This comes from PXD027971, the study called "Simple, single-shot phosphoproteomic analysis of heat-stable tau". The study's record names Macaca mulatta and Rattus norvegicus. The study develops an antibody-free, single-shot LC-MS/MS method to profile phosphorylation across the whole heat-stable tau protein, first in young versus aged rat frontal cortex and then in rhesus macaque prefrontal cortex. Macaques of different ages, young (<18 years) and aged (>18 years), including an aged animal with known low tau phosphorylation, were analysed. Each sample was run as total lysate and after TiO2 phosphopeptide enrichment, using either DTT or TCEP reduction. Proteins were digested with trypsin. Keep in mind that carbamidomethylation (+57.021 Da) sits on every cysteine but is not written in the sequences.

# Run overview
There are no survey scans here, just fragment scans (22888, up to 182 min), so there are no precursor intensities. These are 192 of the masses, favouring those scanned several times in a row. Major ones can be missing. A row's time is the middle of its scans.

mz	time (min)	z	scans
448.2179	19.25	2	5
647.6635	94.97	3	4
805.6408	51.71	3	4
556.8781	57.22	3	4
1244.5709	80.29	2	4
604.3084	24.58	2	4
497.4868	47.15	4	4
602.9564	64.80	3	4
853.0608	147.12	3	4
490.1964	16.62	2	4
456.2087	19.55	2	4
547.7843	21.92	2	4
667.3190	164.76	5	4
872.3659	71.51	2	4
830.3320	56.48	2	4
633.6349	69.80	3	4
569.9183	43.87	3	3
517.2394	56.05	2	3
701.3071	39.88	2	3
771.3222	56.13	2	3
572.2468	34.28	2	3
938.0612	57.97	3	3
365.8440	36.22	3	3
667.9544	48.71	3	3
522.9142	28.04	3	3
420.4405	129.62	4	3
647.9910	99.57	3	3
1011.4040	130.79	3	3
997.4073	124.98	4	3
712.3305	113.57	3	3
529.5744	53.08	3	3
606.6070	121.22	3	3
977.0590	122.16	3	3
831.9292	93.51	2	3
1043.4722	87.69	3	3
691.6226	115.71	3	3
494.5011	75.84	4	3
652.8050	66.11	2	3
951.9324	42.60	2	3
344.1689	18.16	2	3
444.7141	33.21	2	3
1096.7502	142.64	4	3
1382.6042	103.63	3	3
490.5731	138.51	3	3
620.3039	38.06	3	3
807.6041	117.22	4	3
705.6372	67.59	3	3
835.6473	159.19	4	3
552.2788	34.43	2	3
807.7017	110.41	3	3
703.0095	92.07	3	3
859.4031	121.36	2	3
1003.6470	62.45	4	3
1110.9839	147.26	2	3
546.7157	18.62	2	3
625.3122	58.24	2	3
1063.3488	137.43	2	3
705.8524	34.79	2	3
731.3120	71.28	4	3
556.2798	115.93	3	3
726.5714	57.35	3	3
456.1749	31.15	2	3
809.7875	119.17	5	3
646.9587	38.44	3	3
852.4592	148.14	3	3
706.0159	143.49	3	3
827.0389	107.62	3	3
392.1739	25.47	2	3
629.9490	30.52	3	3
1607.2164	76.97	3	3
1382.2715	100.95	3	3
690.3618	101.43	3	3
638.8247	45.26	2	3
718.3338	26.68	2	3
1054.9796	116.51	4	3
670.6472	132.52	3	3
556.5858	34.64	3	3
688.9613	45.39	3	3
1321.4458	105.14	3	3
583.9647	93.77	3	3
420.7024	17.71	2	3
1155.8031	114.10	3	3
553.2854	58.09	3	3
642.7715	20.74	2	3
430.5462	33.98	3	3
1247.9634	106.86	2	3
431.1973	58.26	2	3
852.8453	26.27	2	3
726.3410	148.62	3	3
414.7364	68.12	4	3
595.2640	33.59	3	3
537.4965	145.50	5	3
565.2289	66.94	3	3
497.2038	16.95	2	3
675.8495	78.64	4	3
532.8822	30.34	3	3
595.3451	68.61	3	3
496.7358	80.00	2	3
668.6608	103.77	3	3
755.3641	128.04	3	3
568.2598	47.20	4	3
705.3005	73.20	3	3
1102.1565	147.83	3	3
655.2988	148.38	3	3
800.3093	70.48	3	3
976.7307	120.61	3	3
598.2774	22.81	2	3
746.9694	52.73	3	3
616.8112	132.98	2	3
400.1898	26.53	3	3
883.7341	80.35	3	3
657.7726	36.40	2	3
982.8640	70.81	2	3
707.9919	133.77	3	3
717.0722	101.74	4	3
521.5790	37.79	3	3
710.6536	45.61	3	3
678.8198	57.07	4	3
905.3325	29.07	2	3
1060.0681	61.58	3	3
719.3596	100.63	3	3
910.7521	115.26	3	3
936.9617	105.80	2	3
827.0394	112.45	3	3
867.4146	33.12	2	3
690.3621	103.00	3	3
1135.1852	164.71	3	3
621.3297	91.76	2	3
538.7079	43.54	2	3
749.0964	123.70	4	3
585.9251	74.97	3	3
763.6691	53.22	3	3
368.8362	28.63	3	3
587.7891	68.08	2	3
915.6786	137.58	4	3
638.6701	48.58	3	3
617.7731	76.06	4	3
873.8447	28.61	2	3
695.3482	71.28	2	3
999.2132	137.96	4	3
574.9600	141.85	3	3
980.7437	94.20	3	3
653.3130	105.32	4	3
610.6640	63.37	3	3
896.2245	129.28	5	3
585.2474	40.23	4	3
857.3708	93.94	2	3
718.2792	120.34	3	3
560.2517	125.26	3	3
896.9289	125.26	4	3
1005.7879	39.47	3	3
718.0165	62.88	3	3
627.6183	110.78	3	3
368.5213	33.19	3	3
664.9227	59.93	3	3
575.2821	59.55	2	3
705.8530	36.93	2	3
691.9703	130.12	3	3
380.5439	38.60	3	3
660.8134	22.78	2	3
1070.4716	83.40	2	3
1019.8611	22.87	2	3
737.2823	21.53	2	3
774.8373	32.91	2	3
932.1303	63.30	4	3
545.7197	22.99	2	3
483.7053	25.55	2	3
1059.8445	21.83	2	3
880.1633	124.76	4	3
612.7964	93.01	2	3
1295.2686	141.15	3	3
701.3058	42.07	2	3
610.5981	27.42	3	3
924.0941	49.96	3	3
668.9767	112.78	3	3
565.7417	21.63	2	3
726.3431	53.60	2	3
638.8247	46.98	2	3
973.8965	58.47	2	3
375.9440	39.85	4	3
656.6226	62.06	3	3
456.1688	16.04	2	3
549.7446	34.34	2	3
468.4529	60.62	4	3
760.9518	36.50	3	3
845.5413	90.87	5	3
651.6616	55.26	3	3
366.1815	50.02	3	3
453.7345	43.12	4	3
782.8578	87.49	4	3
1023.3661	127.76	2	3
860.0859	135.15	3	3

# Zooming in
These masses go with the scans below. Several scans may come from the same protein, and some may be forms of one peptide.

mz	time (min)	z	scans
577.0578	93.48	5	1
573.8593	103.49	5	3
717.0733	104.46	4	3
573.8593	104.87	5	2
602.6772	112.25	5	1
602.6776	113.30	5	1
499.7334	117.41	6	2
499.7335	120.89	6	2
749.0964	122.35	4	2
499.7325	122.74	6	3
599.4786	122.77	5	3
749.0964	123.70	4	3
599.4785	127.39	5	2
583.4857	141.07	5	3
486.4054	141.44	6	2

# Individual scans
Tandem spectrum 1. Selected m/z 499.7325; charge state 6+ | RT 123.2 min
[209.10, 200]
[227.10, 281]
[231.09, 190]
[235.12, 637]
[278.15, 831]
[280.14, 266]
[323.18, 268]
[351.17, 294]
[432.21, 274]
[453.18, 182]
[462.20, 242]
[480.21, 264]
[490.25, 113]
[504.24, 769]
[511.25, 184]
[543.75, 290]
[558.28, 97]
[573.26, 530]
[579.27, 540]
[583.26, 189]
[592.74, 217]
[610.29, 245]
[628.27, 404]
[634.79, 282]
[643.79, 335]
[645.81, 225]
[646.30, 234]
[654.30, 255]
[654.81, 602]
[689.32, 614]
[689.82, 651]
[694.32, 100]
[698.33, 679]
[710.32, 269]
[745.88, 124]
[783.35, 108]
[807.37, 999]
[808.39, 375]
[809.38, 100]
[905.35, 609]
Sequence: KDEGKAPHWTSASLTEAAAHPHS[Phospho]PEMK
Certainty: confident, 99%
Other possibilities: none
From: Microtubule-associated protein 2 (Map2, P15146, Rattus norvegicus)
Peak labels: 209.10 is internal-AH; 227.10 is b2-NH3; 231.09 is internal-TE; 235.12 is internal-PH; 278.15 is y2; 280.14 is internal-AAH; 351.17 is internal-AAAH; 432.21 is b8++; 453.18 is y7++; 504.24 is y4; 543.75 is y10-H3PO4++; 558.28 is b5; 573.26 is y5-H3PO4; 579.27 is y11-H3PO4++; 592.74 is y10++; 610.29 is b11-H2O++; 628.27 is y11++; 643.79 is y12-H3PO4++; 645.81 is b12-H2O++; 646.30 is b12-NH3++; 654.81 is b12++; 689.32 is b13-H2O++; 689.82 is b13-NH3++; 694.32 is y13-H3PO4++; 698.33 is b13++; 710.32 is y6-H3PO4; 807.37 is y7-H3PO4; 905.35 is y7

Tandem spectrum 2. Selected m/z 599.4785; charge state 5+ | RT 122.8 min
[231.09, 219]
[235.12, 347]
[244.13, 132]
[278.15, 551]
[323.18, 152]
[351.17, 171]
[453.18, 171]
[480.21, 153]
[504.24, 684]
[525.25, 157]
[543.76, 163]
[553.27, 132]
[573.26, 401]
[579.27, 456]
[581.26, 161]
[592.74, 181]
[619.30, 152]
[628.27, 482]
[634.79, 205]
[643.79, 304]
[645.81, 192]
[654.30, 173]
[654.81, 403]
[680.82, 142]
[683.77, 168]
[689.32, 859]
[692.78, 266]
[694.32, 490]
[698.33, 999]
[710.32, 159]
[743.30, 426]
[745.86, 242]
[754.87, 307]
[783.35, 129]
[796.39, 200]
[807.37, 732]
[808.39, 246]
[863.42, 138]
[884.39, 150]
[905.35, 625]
The same neutral mass as scan 1, at another charge and at about the same time. Recurring here: scan 1's b12++, b13++, y2, y4, y7, y7++, y10++ and y11++.
Sequence: KDEGKAPHWTSASLTEAAAHPHS[Phospho]PEMK
Certainty: confident, 99%
Other possibilities: none
From: Microtubule-associated protein 2 (Map2, P15146, Rattus norvegicus)
Peak labels: 231.09 is internal-TE; 235.12 is internal-PH; 244.13 is b2; 278.15 is y2; 351.17 is internal-AAAH; 453.18 is y7++; 504.24 is y4; 525.25 is b9++; 543.76 is y10-H3PO4++; 573.26 is y5-H3PO4; 579.27 is y11-H3PO4++; 592.74 is y10++; 619.30 is b11++; 628.27 is y11++; 643.79 is y12-H3PO4++; 645.81 is b12-H2O++; 654.81 is b12++; 683.77 is y12-H2O++; 689.32 is b13-H2O++; 692.78 is y12++; 694.32 is y13-H3PO4++; 698.33 is b13++; 710.32 is y6-H3PO4; 743.30 is y13++; 745.86 is b14-H2O++; 754.87 is b14++; 796.39 is b15-H2O++; 807.37 is y7-H3PO4; 863.42 is b8; 905.35 is y7

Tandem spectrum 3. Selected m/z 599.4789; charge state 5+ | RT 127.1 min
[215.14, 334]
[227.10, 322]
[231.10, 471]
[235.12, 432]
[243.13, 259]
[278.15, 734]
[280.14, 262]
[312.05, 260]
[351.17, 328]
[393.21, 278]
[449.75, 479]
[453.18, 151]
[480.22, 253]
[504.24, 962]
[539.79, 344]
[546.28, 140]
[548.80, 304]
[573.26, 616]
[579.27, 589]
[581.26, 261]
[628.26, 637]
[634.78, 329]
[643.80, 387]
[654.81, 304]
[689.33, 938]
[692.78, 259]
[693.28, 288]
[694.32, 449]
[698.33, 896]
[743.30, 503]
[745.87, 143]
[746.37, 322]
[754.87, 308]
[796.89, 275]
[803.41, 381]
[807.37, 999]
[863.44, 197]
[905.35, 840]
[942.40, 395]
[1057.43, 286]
The same precursor as scan 2, but 4 min later. Recurring here: scan 2's b14++, y2, y4, y7, y7++, y11++, y12++ and y13++.
Sequence: KDEGKAPHWTSASLTEAAAHPHS[Phospho]PEMK
Certainty: probable, 90%
Other possibilities: none
From: Microtubule-associated protein 2 (Map2, P15146, Rattus norvegicus)
Peak labels: 215.14 is internal-LT; 227.10 is b2-NH3; 231.10 is internal-TE; 235.12 is internal-PH; 278.15 is y2; 280.14 is internal-AAH; 351.17 is internal-AAAH; 453.18 is y7++; 504.24 is y4; 573.26 is y5-H3PO4; 579.27 is y11-H3PO4++; 628.26 is y11++; 643.80 is y12-H3PO4++; 654.81 is b12++; 689.33 is b13-H2O++; 692.78 is y12++; 693.28 is y12++ iso1; 694.32 is y13-H3PO4++; 698.33 is b13++; 743.30 is y13++; 745.87 is b14-H2O++; 746.37 is b14-NH3++; 754.87 is b14++; 796.89 is b15-NH3++; 807.37 is y7-H3PO4; 863.44 is b8; 905.35 is y7; 1057.43 is y19-NH3++

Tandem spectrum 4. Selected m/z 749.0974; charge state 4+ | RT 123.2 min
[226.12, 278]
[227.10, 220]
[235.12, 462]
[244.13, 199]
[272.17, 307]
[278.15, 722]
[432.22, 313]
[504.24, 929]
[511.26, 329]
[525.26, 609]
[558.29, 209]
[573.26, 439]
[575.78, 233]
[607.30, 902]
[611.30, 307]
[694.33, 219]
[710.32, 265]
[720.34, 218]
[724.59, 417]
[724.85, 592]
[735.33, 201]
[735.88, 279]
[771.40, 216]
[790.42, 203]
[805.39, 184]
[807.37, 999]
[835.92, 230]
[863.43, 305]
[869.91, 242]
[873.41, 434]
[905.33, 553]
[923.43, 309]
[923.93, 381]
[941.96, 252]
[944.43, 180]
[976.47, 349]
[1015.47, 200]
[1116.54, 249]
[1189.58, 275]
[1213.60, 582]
Same neutral mass as scan 3, at another charge, but 4 min earlier. Shared peaks include scan 3's b8, y2 and y4.
Sequence: KDEGKAPHWTSASLTEAAAHPHS[Phospho]PEMK
Certainty: confident, 99%
Other possibilities: none
From: Microtubule-associated protein 2 (Map2, P15146, Rattus norvegicus)
Peak labels: 226.12 is b2-H2O; 227.10 is b2-NH3; 235.12 is internal-PH; 244.13 is b2; 278.15 is y2; 432.22 is b8++; 504.24 is y4; 525.26 is b9++; 558.29 is b5; 573.26 is y5-H3PO4; 575.78 is b10++; 611.30 is b6-H2O; 710.32 is y6-H3PO4; 724.59 is precursor-H3PO4++++; 724.85 is precursor-H3PO4++++ iso1; 805.39 is b15++; 807.37 is y7-H3PO4; 863.43 is b8; 869.91 is b16++; 873.41 is y17-H3PO4++; 923.93 is y18-H3PO4++; 944.43 is y8-H3PO4; 976.47 is b19++; 1015.47 is y9-H3PO4

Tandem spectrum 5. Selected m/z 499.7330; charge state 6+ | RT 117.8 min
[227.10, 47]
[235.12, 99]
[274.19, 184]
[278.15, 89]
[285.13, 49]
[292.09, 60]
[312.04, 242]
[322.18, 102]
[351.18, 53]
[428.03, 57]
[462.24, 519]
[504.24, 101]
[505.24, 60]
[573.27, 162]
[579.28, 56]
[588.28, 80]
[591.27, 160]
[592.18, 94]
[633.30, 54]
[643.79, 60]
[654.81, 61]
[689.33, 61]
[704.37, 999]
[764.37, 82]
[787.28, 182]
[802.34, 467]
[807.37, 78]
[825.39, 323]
Sequence: KDEGKAPHWTSAS[Phospho]LTEAAAHPHSPEMK
Certainty: possible, 45%
Other possibilities: KDEGKAPHWTS[Phospho]ASLTEAAAHPHSPEMK (unlikely, 20%); KDEGKAPHWTSASLT[Phospho]EAAAHPHSPEMK (unlikely, 10%); KDEGKAPHWT[Phospho]SASLTEAAAHPHSPEMK (unlikely, 10%)
From: Microtubule-associated protein 2 (Map2, P15146, Rattus norvegicus)
Peak labels for the leading candidate: 227.10 is b2-NH3; 278.15 is y2; 351.18 is internal-AAAH; 504.24 is y4; 573.27 is y5-H2O; 588.28 is y11++; 591.27 is y5; 643.79 is y12-H2O++; 654.81 is b12++; 689.33 is b13-H3PO4++; 807.37 is y7-H2O; 825.39 is y7

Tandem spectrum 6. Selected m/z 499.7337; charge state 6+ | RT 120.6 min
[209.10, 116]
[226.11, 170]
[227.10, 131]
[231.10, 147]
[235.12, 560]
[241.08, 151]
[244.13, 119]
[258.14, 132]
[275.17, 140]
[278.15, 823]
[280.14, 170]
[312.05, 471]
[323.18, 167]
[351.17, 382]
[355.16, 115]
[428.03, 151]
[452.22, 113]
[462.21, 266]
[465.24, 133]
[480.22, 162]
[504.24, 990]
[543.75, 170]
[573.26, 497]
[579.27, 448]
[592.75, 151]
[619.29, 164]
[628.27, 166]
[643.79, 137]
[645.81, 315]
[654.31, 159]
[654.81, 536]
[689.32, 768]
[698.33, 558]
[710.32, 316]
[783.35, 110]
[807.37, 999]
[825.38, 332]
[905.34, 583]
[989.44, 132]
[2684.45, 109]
Same neutral mass as scan 3, in a different charge state, but 6 min earlier. Shared peaks include that scan's b12++, b13++, y2, y4, y7 and y11++.
Sequence: KDEGKAPHWTSASLTEAAAHPHS[Phospho]PEMK
Certainty: probable, 90%
Other possibilities: none
From: Microtubule-associated protein 2 (Map2, P15146, Rattus norvegicus)
Peak labels: 209.10 is internal-AH; 226.11 is b2-H2O; 227.10 is b2-NH3; 231.10 is internal-TE; 235.12 is internal-PH; 244.13 is b2; 278.15 is y2; 280.14 is internal-AAH; 351.17 is internal-AAAH; 355.16 is b3-H2O; 504.24 is y4; 543.75 is y10-H3PO4++; 573.26 is y5-H3PO4; 579.27 is y11-H3PO4++; 592.75 is y10++; 619.29 is b11++; 628.27 is y11++; 643.79 is y12-H3PO4++; 645.81 is b12-H2O++; 654.81 is b12++; 689.32 is b13-H2O++; 698.33 is b13++; 710.32 is y6-H3PO4; 807.37 is y7-H3PO4; 905.34 is y7

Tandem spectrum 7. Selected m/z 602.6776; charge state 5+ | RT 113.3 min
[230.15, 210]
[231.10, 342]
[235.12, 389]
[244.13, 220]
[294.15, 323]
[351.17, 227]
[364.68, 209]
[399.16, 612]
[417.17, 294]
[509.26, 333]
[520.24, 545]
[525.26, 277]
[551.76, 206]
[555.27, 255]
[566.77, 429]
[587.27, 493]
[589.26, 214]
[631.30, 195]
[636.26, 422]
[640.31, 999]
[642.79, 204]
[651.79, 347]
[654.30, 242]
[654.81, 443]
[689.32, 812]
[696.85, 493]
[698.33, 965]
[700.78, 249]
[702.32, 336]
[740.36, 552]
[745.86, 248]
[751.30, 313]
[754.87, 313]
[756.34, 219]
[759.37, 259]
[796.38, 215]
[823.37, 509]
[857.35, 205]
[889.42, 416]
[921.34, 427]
Against scan 4, the neutral mass is about 15.99 Da heavier. The peaks in common include scan 4's b2 and b9++. Shifted by that mass: scan 4's y2 to 294.15, y4 to 520.24.
Sequence: KDEGKAPHWTSASLTEAAAHPHS[Phospho]PEM[Oxidation]K
Certainty: probable, 90%
Other possibilities: none
From: Microtubule-associated protein 2 (Map2, P15146, Rattus norvegicus)
Peak labels: 230.15 is y2-CH4SO; 231.10 is internal-TE; 235.12 is internal-PH; 244.13 is b2; 294.15 is y2; 351.17 is internal-AAAH; 520.24 is y4; 525.26 is b9++; 551.76 is y10-H3PO4++; 566.77 is b10-H2O++; 587.27 is y11-H3PO4++; 589.26 is y5-H3PO4; 636.26 is y11++; 651.79 is y12-H3PO4++; 654.81 is b12++; 689.32 is b13-H2O++; 698.33 is b13++; 700.78 is y12++; 702.32 is y13-H3PO4++; 745.86 is b14-H2O++; 751.30 is y13++; 754.87 is b14++; 796.38 is b15-H2O++; 823.37 is y7-H3PO4; 857.35 is y7-CH4SO; 921.34 is y7

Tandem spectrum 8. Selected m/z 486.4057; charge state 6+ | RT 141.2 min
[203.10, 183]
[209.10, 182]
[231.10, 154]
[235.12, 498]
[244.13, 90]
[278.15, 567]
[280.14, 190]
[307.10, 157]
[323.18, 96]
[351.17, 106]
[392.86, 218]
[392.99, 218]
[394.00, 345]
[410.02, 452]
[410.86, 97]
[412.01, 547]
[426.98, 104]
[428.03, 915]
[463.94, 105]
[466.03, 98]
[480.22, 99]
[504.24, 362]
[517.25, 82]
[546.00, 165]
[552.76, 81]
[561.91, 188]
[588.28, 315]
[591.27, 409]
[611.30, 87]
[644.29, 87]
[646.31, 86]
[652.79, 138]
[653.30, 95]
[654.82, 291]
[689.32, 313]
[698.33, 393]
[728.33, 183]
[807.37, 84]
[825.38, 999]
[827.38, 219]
Compared with scan 1, the neutral mass is about 79.96 Da lighter. The peaks in common include scan 1's b12++, b13++, y2 and y4. Moved by the same mass, divided by the ion's charge: scan 1's y7 to 825.38, y10++ to 552.76, y11++ to 588.28.
Sequence: KDEGKAPHWTSASLTEAAAHPHSPEMK
Certainty: probable, 90%
Other possibilities: none
From: Microtubule-associated protein 2 (Map2, P15146, Rattus norvegicus)
Peak labels: 203.10 is internal-TE-CO; 209.10 is internal-AH; 231.10 is internal-TE; 235.12 is internal-PH; 244.13 is b2; 278.15 is y2; 280.14 is internal-AAH; 351.17 is internal-AAAH; 504.24 is y4; 517.25 is y9++; 552.76 is y10++; 588.28 is y11++; 591.27 is y5; 652.79 is y12++; 654.82 is b12++; 689.32 is b13-H2O++; 698.33 is b13++; 728.33 is y6; 807.37 is y7-H2O; 825.38 is y7

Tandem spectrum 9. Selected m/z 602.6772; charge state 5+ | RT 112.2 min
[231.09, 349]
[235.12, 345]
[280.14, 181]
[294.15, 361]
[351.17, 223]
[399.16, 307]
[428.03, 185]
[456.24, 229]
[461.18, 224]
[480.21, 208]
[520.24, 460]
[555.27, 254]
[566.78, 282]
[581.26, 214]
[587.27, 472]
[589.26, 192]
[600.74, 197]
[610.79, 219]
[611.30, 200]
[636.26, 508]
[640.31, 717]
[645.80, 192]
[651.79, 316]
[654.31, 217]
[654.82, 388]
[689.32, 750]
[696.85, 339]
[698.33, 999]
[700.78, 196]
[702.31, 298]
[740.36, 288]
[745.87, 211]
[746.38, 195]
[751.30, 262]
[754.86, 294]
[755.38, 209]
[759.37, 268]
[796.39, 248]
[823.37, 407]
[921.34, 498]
Same precursor as scan 7. The peaks in common include scan 7's b13++, b14++, y2, y4, y7, y11++, y12++ and y13++.
Sequence: KDEGKAPHWTSASLTEAAAHPHS[Phospho]PEM[Oxidation]K
Certainty: probable, 90%
Other possibilities: none
From: Microtubule-associated protein 2 (Map2, P15146, Rattus norvegicus)
Peak labels: 231.09 is internal-TE; 235.12 is internal-PH; 280.14 is internal-AAH; 294.15 is y2; 351.17 is internal-AAAH; 456.24 is y4-CH4SO; 461.18 is y7++; 520.24 is y4; 566.78 is b10-H2O++; 587.27 is y11-H3PO4++; 589.26 is y5-H3PO4; 600.74 is y10++; 611.30 is b6-H2O; 636.26 is y11++; 645.80 is b12-H2O++; 651.79 is y12-H3PO4++; 654.82 is b12++; 689.32 is b13-H2O++; 698.33 is b13++; 700.78 is y12++; 702.31 is y13-H3PO4++; 745.87 is b14-H2O++; 751.30 is y13++; 754.86 is b14++; 796.39 is b15-H2O++; 823.37 is y7-H3PO4; 921.34 is y7

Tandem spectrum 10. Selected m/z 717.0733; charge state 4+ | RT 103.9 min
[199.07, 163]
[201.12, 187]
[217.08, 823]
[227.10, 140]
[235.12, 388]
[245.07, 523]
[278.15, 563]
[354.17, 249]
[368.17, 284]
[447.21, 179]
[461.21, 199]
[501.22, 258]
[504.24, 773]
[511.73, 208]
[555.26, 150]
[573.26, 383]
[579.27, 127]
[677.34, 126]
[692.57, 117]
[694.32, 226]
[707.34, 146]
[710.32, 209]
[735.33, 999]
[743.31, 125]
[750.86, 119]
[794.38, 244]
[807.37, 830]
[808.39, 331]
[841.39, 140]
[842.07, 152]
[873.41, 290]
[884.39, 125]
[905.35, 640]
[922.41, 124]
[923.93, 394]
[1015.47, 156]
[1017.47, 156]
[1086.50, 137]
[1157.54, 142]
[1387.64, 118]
Compared with scan 1, the neutral mass is about 128.09 Da lighter. Recurring here: that scan's y2, y4 and y7. Shifted by that mass, divided by the ion's charge: that scan's b8++ to 368.17 (b7++ here).
Sequence: DEGKAPHWTSASLTEAAAHPHS[Phospho]PEMK
Certainty: confident, 99%
Other possibilities: none
From: Microtubule-associated protein 2 (Map2, P15146, Rattus norvegicus)
Peak labels: 201.12 is internal-SL; 217.08 is a2; 227.10 is internal-PE; 235.12 is internal-PH; 245.07 is b2; 278.15 is y2; 368.17 is b7++; 461.21 is b8++; 501.22 is b5; 504.24 is y4; 511.73 is b9++; 573.26 is y5-H3PO4; 579.27 is y11-H3PO4++; 692.57 is precursor-H3PO4++++; 694.32 is y13-H3PO4++; 707.34 is a7; 710.32 is y6-H3PO4; 735.33 is b7; 743.31 is y13++; 750.86 is y14-H3PO4++; 794.38 is y15-H3PO4++; 807.37 is y7-H3PO4; 841.39 is b16++; 873.41 is y17-H3PO4++; 905.35 is y7; 923.93 is y18-H3PO4++; 1015.47 is y9-H3PO4; 1086.50 is y10-H3PO4; 1157.54 is y11-H3PO4; 1387.64 is y13-H3PO4

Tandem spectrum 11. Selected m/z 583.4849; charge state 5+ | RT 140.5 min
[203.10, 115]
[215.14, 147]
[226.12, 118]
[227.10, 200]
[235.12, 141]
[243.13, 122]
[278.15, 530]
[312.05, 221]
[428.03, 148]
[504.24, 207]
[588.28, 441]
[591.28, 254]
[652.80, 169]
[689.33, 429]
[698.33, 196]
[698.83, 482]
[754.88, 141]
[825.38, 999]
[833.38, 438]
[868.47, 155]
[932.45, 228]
Same neutral mass as scan 8, in a different charge state. The peaks in common include that scan's b13++, y2, y4, y5, y7, y11++ and y12++.
Sequence: KDEGKAPHWTSASLTEAAAHPHSPEMK
Certainty: probable, 90%
Other possibilities: none
From: Microtubule-associated protein 2 (Map2, P15146, Rattus norvegicus)
Peak labels: 215.14 is internal-LT; 226.12 is b2-H2O; 227.10 is b2-NH3; 235.12 is internal-PH; 278.15 is y2; 504.24 is y4; 588.28 is y11++; 591.28 is y5; 652.80 is y12++; 689.33 is b13-H2O++; 698.33 is b13++; 754.88 is b14++; 825.38 is y7; 932.45 is b18-NH3++

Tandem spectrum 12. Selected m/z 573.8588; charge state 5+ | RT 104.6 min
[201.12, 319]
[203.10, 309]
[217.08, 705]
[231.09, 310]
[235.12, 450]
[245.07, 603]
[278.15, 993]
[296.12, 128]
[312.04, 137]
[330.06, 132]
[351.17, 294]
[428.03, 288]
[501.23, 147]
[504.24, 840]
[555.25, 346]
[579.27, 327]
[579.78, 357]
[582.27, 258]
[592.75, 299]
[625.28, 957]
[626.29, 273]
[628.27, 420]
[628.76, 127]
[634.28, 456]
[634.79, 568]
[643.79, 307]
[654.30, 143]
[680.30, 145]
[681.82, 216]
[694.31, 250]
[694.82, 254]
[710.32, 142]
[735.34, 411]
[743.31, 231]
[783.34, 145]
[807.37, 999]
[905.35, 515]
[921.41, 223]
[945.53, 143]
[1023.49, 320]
The same neutral mass as scan 10, at another charge. Shared peaks include scan 10's b2, b5, b7, y2, y4, y7 and y13++.
Sequence: DEGKAPHWTSASLTEAAAHPHS[Phospho]PEMK
Certainty: confident, 99%
Other possibilities: none
From: Microtubule-associated protein 2 (Map2, P15146, Rattus norvegicus)
Peak labels: 201.12 is internal-SL; 203.10 is internal-TE-CO; 217.08 is a2; 231.09 is internal-TE; 235.12 is internal-PH; 245.07 is b2; 278.15 is y2; 351.17 is internal-AAAH; 501.23 is b5; 504.24 is y4; 555.25 is b10++; 579.27 is y11-H3PO4++; 579.78 is y11-H3PO4++ iso1; 592.75 is y10++; 625.28 is b12-H2O++; 628.27 is y11++; 634.28 is b12++; 634.79 is b12++ iso1; 643.79 is y12-H3PO4++; 654.30 is b19+++; 681.82 is b13-H2O++; 694.31 is y13-H3PO4++; 694.82 is y13-H3PO4++ iso1; 710.32 is y6-H3PO4; 735.34 is b7; 743.31 is y13++; 807.37 is y7-H3PO4; 905.35 is y7; 921.41 is b8

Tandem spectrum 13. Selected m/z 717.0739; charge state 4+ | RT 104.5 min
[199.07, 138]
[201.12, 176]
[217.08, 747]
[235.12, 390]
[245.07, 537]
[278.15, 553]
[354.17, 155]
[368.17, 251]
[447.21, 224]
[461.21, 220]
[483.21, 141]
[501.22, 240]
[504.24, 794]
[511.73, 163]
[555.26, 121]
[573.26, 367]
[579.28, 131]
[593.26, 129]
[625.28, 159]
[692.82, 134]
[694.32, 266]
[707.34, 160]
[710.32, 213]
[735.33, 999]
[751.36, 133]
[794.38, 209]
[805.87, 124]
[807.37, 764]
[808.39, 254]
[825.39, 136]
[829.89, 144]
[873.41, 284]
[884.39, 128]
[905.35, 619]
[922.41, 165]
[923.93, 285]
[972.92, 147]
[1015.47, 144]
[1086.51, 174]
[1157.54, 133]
Same precursor as scan 10. Recurring here: scan 10's b5, b7, b7++, b8++, b9++, y2, y4 and y7.
Sequence: DEGKAPHWTSASLTEAAAHPHS[Phospho]PEMK
Certainty: confident, 99%
Other possibilities: none
From: Microtubule-associated protein 2 (Map2, P15146, Rattus norvegicus)
Peak labels: 201.12 is internal-SL; 217.08 is a2; 235.12 is internal-PH; 245.07 is b2; 278.15 is y2; 368.17 is b7++; 461.21 is b8++; 483.21 is b5-H2O; 501.22 is b5; 504.24 is y4; 511.73 is b9++; 573.26 is y5-H3PO4; 579.28 is y11-H3PO4++; 625.28 is b12-H2O++; 694.32 is y13-H3PO4++; 707.34 is a7; 710.32 is y6-H3PO4; 735.33 is b7; 794.38 is y15-H3PO4++; 805.87 is b15++; 807.37 is y7-H3PO4; 829.89 is y16-H3PO4++; 873.41 is y17-H3PO4++; 905.35 is y7; 923.93 is y18-H3PO4++; 972.92 is y18++; 1015.47 is y9-H3PO4; 1086.51 is y10-H3PO4; 1157.54 is y11-H3PO4

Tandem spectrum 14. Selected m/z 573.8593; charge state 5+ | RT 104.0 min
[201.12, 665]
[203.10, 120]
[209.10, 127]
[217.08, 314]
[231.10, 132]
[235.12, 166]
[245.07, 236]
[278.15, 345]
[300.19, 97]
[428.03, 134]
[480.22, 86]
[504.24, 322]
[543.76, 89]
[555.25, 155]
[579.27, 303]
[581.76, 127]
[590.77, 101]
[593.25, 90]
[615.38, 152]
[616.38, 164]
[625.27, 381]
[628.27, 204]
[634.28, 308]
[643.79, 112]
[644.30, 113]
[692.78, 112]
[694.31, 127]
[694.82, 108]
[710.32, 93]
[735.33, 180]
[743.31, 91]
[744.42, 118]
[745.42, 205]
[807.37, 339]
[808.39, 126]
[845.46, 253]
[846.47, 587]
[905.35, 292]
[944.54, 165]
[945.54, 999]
Same precursor as scan 12. The peaks in common include scan 12's b2, b7, b10++, b12++, y2, y4, y7 and y13++.
Sequence: DEGKAPHWTSASLTEAAAHPHS[Phospho]PEMK
Certainty: confident, 99%
Other possibilities: none
From: Microtubule-associated protein 2 (Map2, P15146, Rattus norvegicus)
Peak labels: 201.12 is internal-SL; 203.10 is internal-TE-CO; 209.10 is internal-AH; 217.08 is a2; 231.10 is internal-TE; 235.12 is internal-PH; 245.07 is b2; 278.15 is y2; 504.24 is y4; 543.76 is y10-H3PO4++; 555.25 is b10++; 579.27 is y11-H3PO4++; 581.76 is b11-H2O++; 590.77 is b11++; 625.27 is b12-H2O++; 634.28 is b12++; 643.79 is y12-H3PO4++; 644.30 is y12-H3PO4++ iso1; 692.78 is y12++; 694.31 is y13-H3PO4++; 710.32 is y6-H3PO4; 735.33 is b7; 743.31 is y13++; 807.37 is y7-H3PO4; 905.35 is y7

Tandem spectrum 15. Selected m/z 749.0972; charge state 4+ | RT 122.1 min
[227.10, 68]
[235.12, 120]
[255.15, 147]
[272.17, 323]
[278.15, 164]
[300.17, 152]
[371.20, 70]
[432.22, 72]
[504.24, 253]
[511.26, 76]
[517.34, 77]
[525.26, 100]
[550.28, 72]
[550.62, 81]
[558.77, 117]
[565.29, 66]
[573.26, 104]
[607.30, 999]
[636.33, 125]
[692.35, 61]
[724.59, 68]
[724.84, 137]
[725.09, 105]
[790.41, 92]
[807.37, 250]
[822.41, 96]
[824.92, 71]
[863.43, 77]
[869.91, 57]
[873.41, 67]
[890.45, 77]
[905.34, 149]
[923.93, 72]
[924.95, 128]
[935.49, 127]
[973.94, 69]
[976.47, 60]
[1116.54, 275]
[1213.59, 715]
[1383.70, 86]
Same precursor as scan 4. Recurring here: that scan's b8, b8++, b9++, b16++, b19++, y2 and y4.
Sequence: KDEGKAPHWTSASLTEAAAHPHS[Phospho]PEMK
Certainty: probable, 90%
Other possibilities: none
From: Microtubule-associated protein 2 (Map2, P15146, Rattus norvegicus)
Peak labels: 227.10 is b2-NH3; 278.15 is y2; 432.22 is b8++; 504.24 is y4; 525.26 is b9++; 573.26 is y5-H3PO4; 724.59 is precursor-H3PO4++++; 724.84 is precursor-H3PO4++++ iso1; 725.09 is precursor-H3PO4++++ iso2; 807.37 is y7-H3PO4; 863.43 is b8; 869.91 is b16++; 873.41 is y17-H3PO4++; 923.93 is y18-H3PO4++; 976.47 is b19++

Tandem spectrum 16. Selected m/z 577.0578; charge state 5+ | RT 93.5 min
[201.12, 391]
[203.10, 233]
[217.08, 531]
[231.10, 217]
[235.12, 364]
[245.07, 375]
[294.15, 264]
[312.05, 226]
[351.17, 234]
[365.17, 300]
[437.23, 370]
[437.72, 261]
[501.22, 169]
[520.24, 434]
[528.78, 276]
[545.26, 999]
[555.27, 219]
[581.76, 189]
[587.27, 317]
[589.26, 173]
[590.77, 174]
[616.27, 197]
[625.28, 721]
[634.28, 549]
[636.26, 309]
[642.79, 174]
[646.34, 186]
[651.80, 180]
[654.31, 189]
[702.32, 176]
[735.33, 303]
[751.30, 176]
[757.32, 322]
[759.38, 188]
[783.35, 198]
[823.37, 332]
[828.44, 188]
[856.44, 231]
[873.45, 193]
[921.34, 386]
Against scan 13, the neutral mass is about 15.99 Da heavier. The peaks in common include that scan's b2, b5 and b7. Shifted by that mass: scan 13's y2 to 294.15, y4 to 520.24, y7 to 921.34.
Sequence: DEGKAPHWTSASLTEAAAHPHS[Phospho]PEM[Oxidation]K
Certainty: probable, 90%
Other possibilities: none
From: Microtubule-associated protein 2 (Map2, P15146, Rattus norvegicus)
Peak labels: 201.12 is internal-SL; 203.10 is internal-TE-CO; 217.08 is a2; 231.10 is internal-TE; 235.12 is internal-PH; 245.07 is b2; 294.15 is y2; 351.17 is internal-AAAH; 501.22 is b5; 520.24 is y4; 581.76 is b11-H2O++; 587.27 is y11-H3PO4++; 589.26 is y5-H3PO4; 590.77 is b11++; 625.28 is b12-H2O++; 634.28 is b12++; 636.26 is y11++; 651.80 is y12-H3PO4++; 654.31 is b19+++; 702.32 is y13-H3PO4++; 735.33 is b7; 751.30 is y13++; 823.37 is y7-H3PO4; 921.34 is y7

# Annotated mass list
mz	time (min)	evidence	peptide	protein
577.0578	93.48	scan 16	DEGKAPHWTSASLTEAAAHPHS[Phospho]PEM[Oxidation]K	Map2
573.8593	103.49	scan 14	DEGKAPHWTSASLTEAAAHPHS[Phospho]PEMK	Map2
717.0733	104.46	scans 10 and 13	DEGKAPHWTSASLTEAAAHPHS[Phospho]PEMK	Map2
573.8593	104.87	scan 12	DEGKAPHWTSASLTEAAAHPHS[Phospho]PEMK	Map2
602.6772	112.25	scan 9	KDEGKAPHWTSASLTEAAAHPHS[Phospho]PEM[Oxidation]K	Map2
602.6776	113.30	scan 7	KDEGKAPHWTSASLTEAAAHPHS[Phospho]PEM[Oxidation]K	Map2
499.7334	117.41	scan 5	KDEGKAPHWTSAS[Phospho]LTEAAAHPHSPEMK (site uncertain)	Map2
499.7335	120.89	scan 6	KDEGKAPHWTSASLTEAAAHPHS[Phospho]PEMK	Map2
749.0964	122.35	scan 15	KDEGKAPHWTSASLTEAAAHPHS[Phospho]PEMK	Map2
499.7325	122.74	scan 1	KDEGKAPHWTSASLTEAAAHPHS[Phospho]PEMK	Map2
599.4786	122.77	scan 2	KDEGKAPHWTSASLTEAAAHPHS[Phospho]PEMK	Map2
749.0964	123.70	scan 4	KDEGKAPHWTSASLTEAAAHPHS[Phospho]PEMK	Map2
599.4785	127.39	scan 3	KDEGKAPHWTSASLTEAAAHPHS[Phospho]PEMK	Map2
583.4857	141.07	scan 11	KDEGKAPHWTSASLTEAAAHPHSPEMK	Map2
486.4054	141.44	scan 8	KDEGKAPHWTSASLTEAAAHPHSPEMK	Map2

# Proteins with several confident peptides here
- Scans 1, 2, 3, 4, 5, 6, 7, 8, 9, 10, 11, 12, 13, 14, 15 and 16: 2 peptides of Microtubule-associated protein 2 (Map2, P15146, Rattus norvegicus). These scans cover residues 6-32 of its 1861 residues.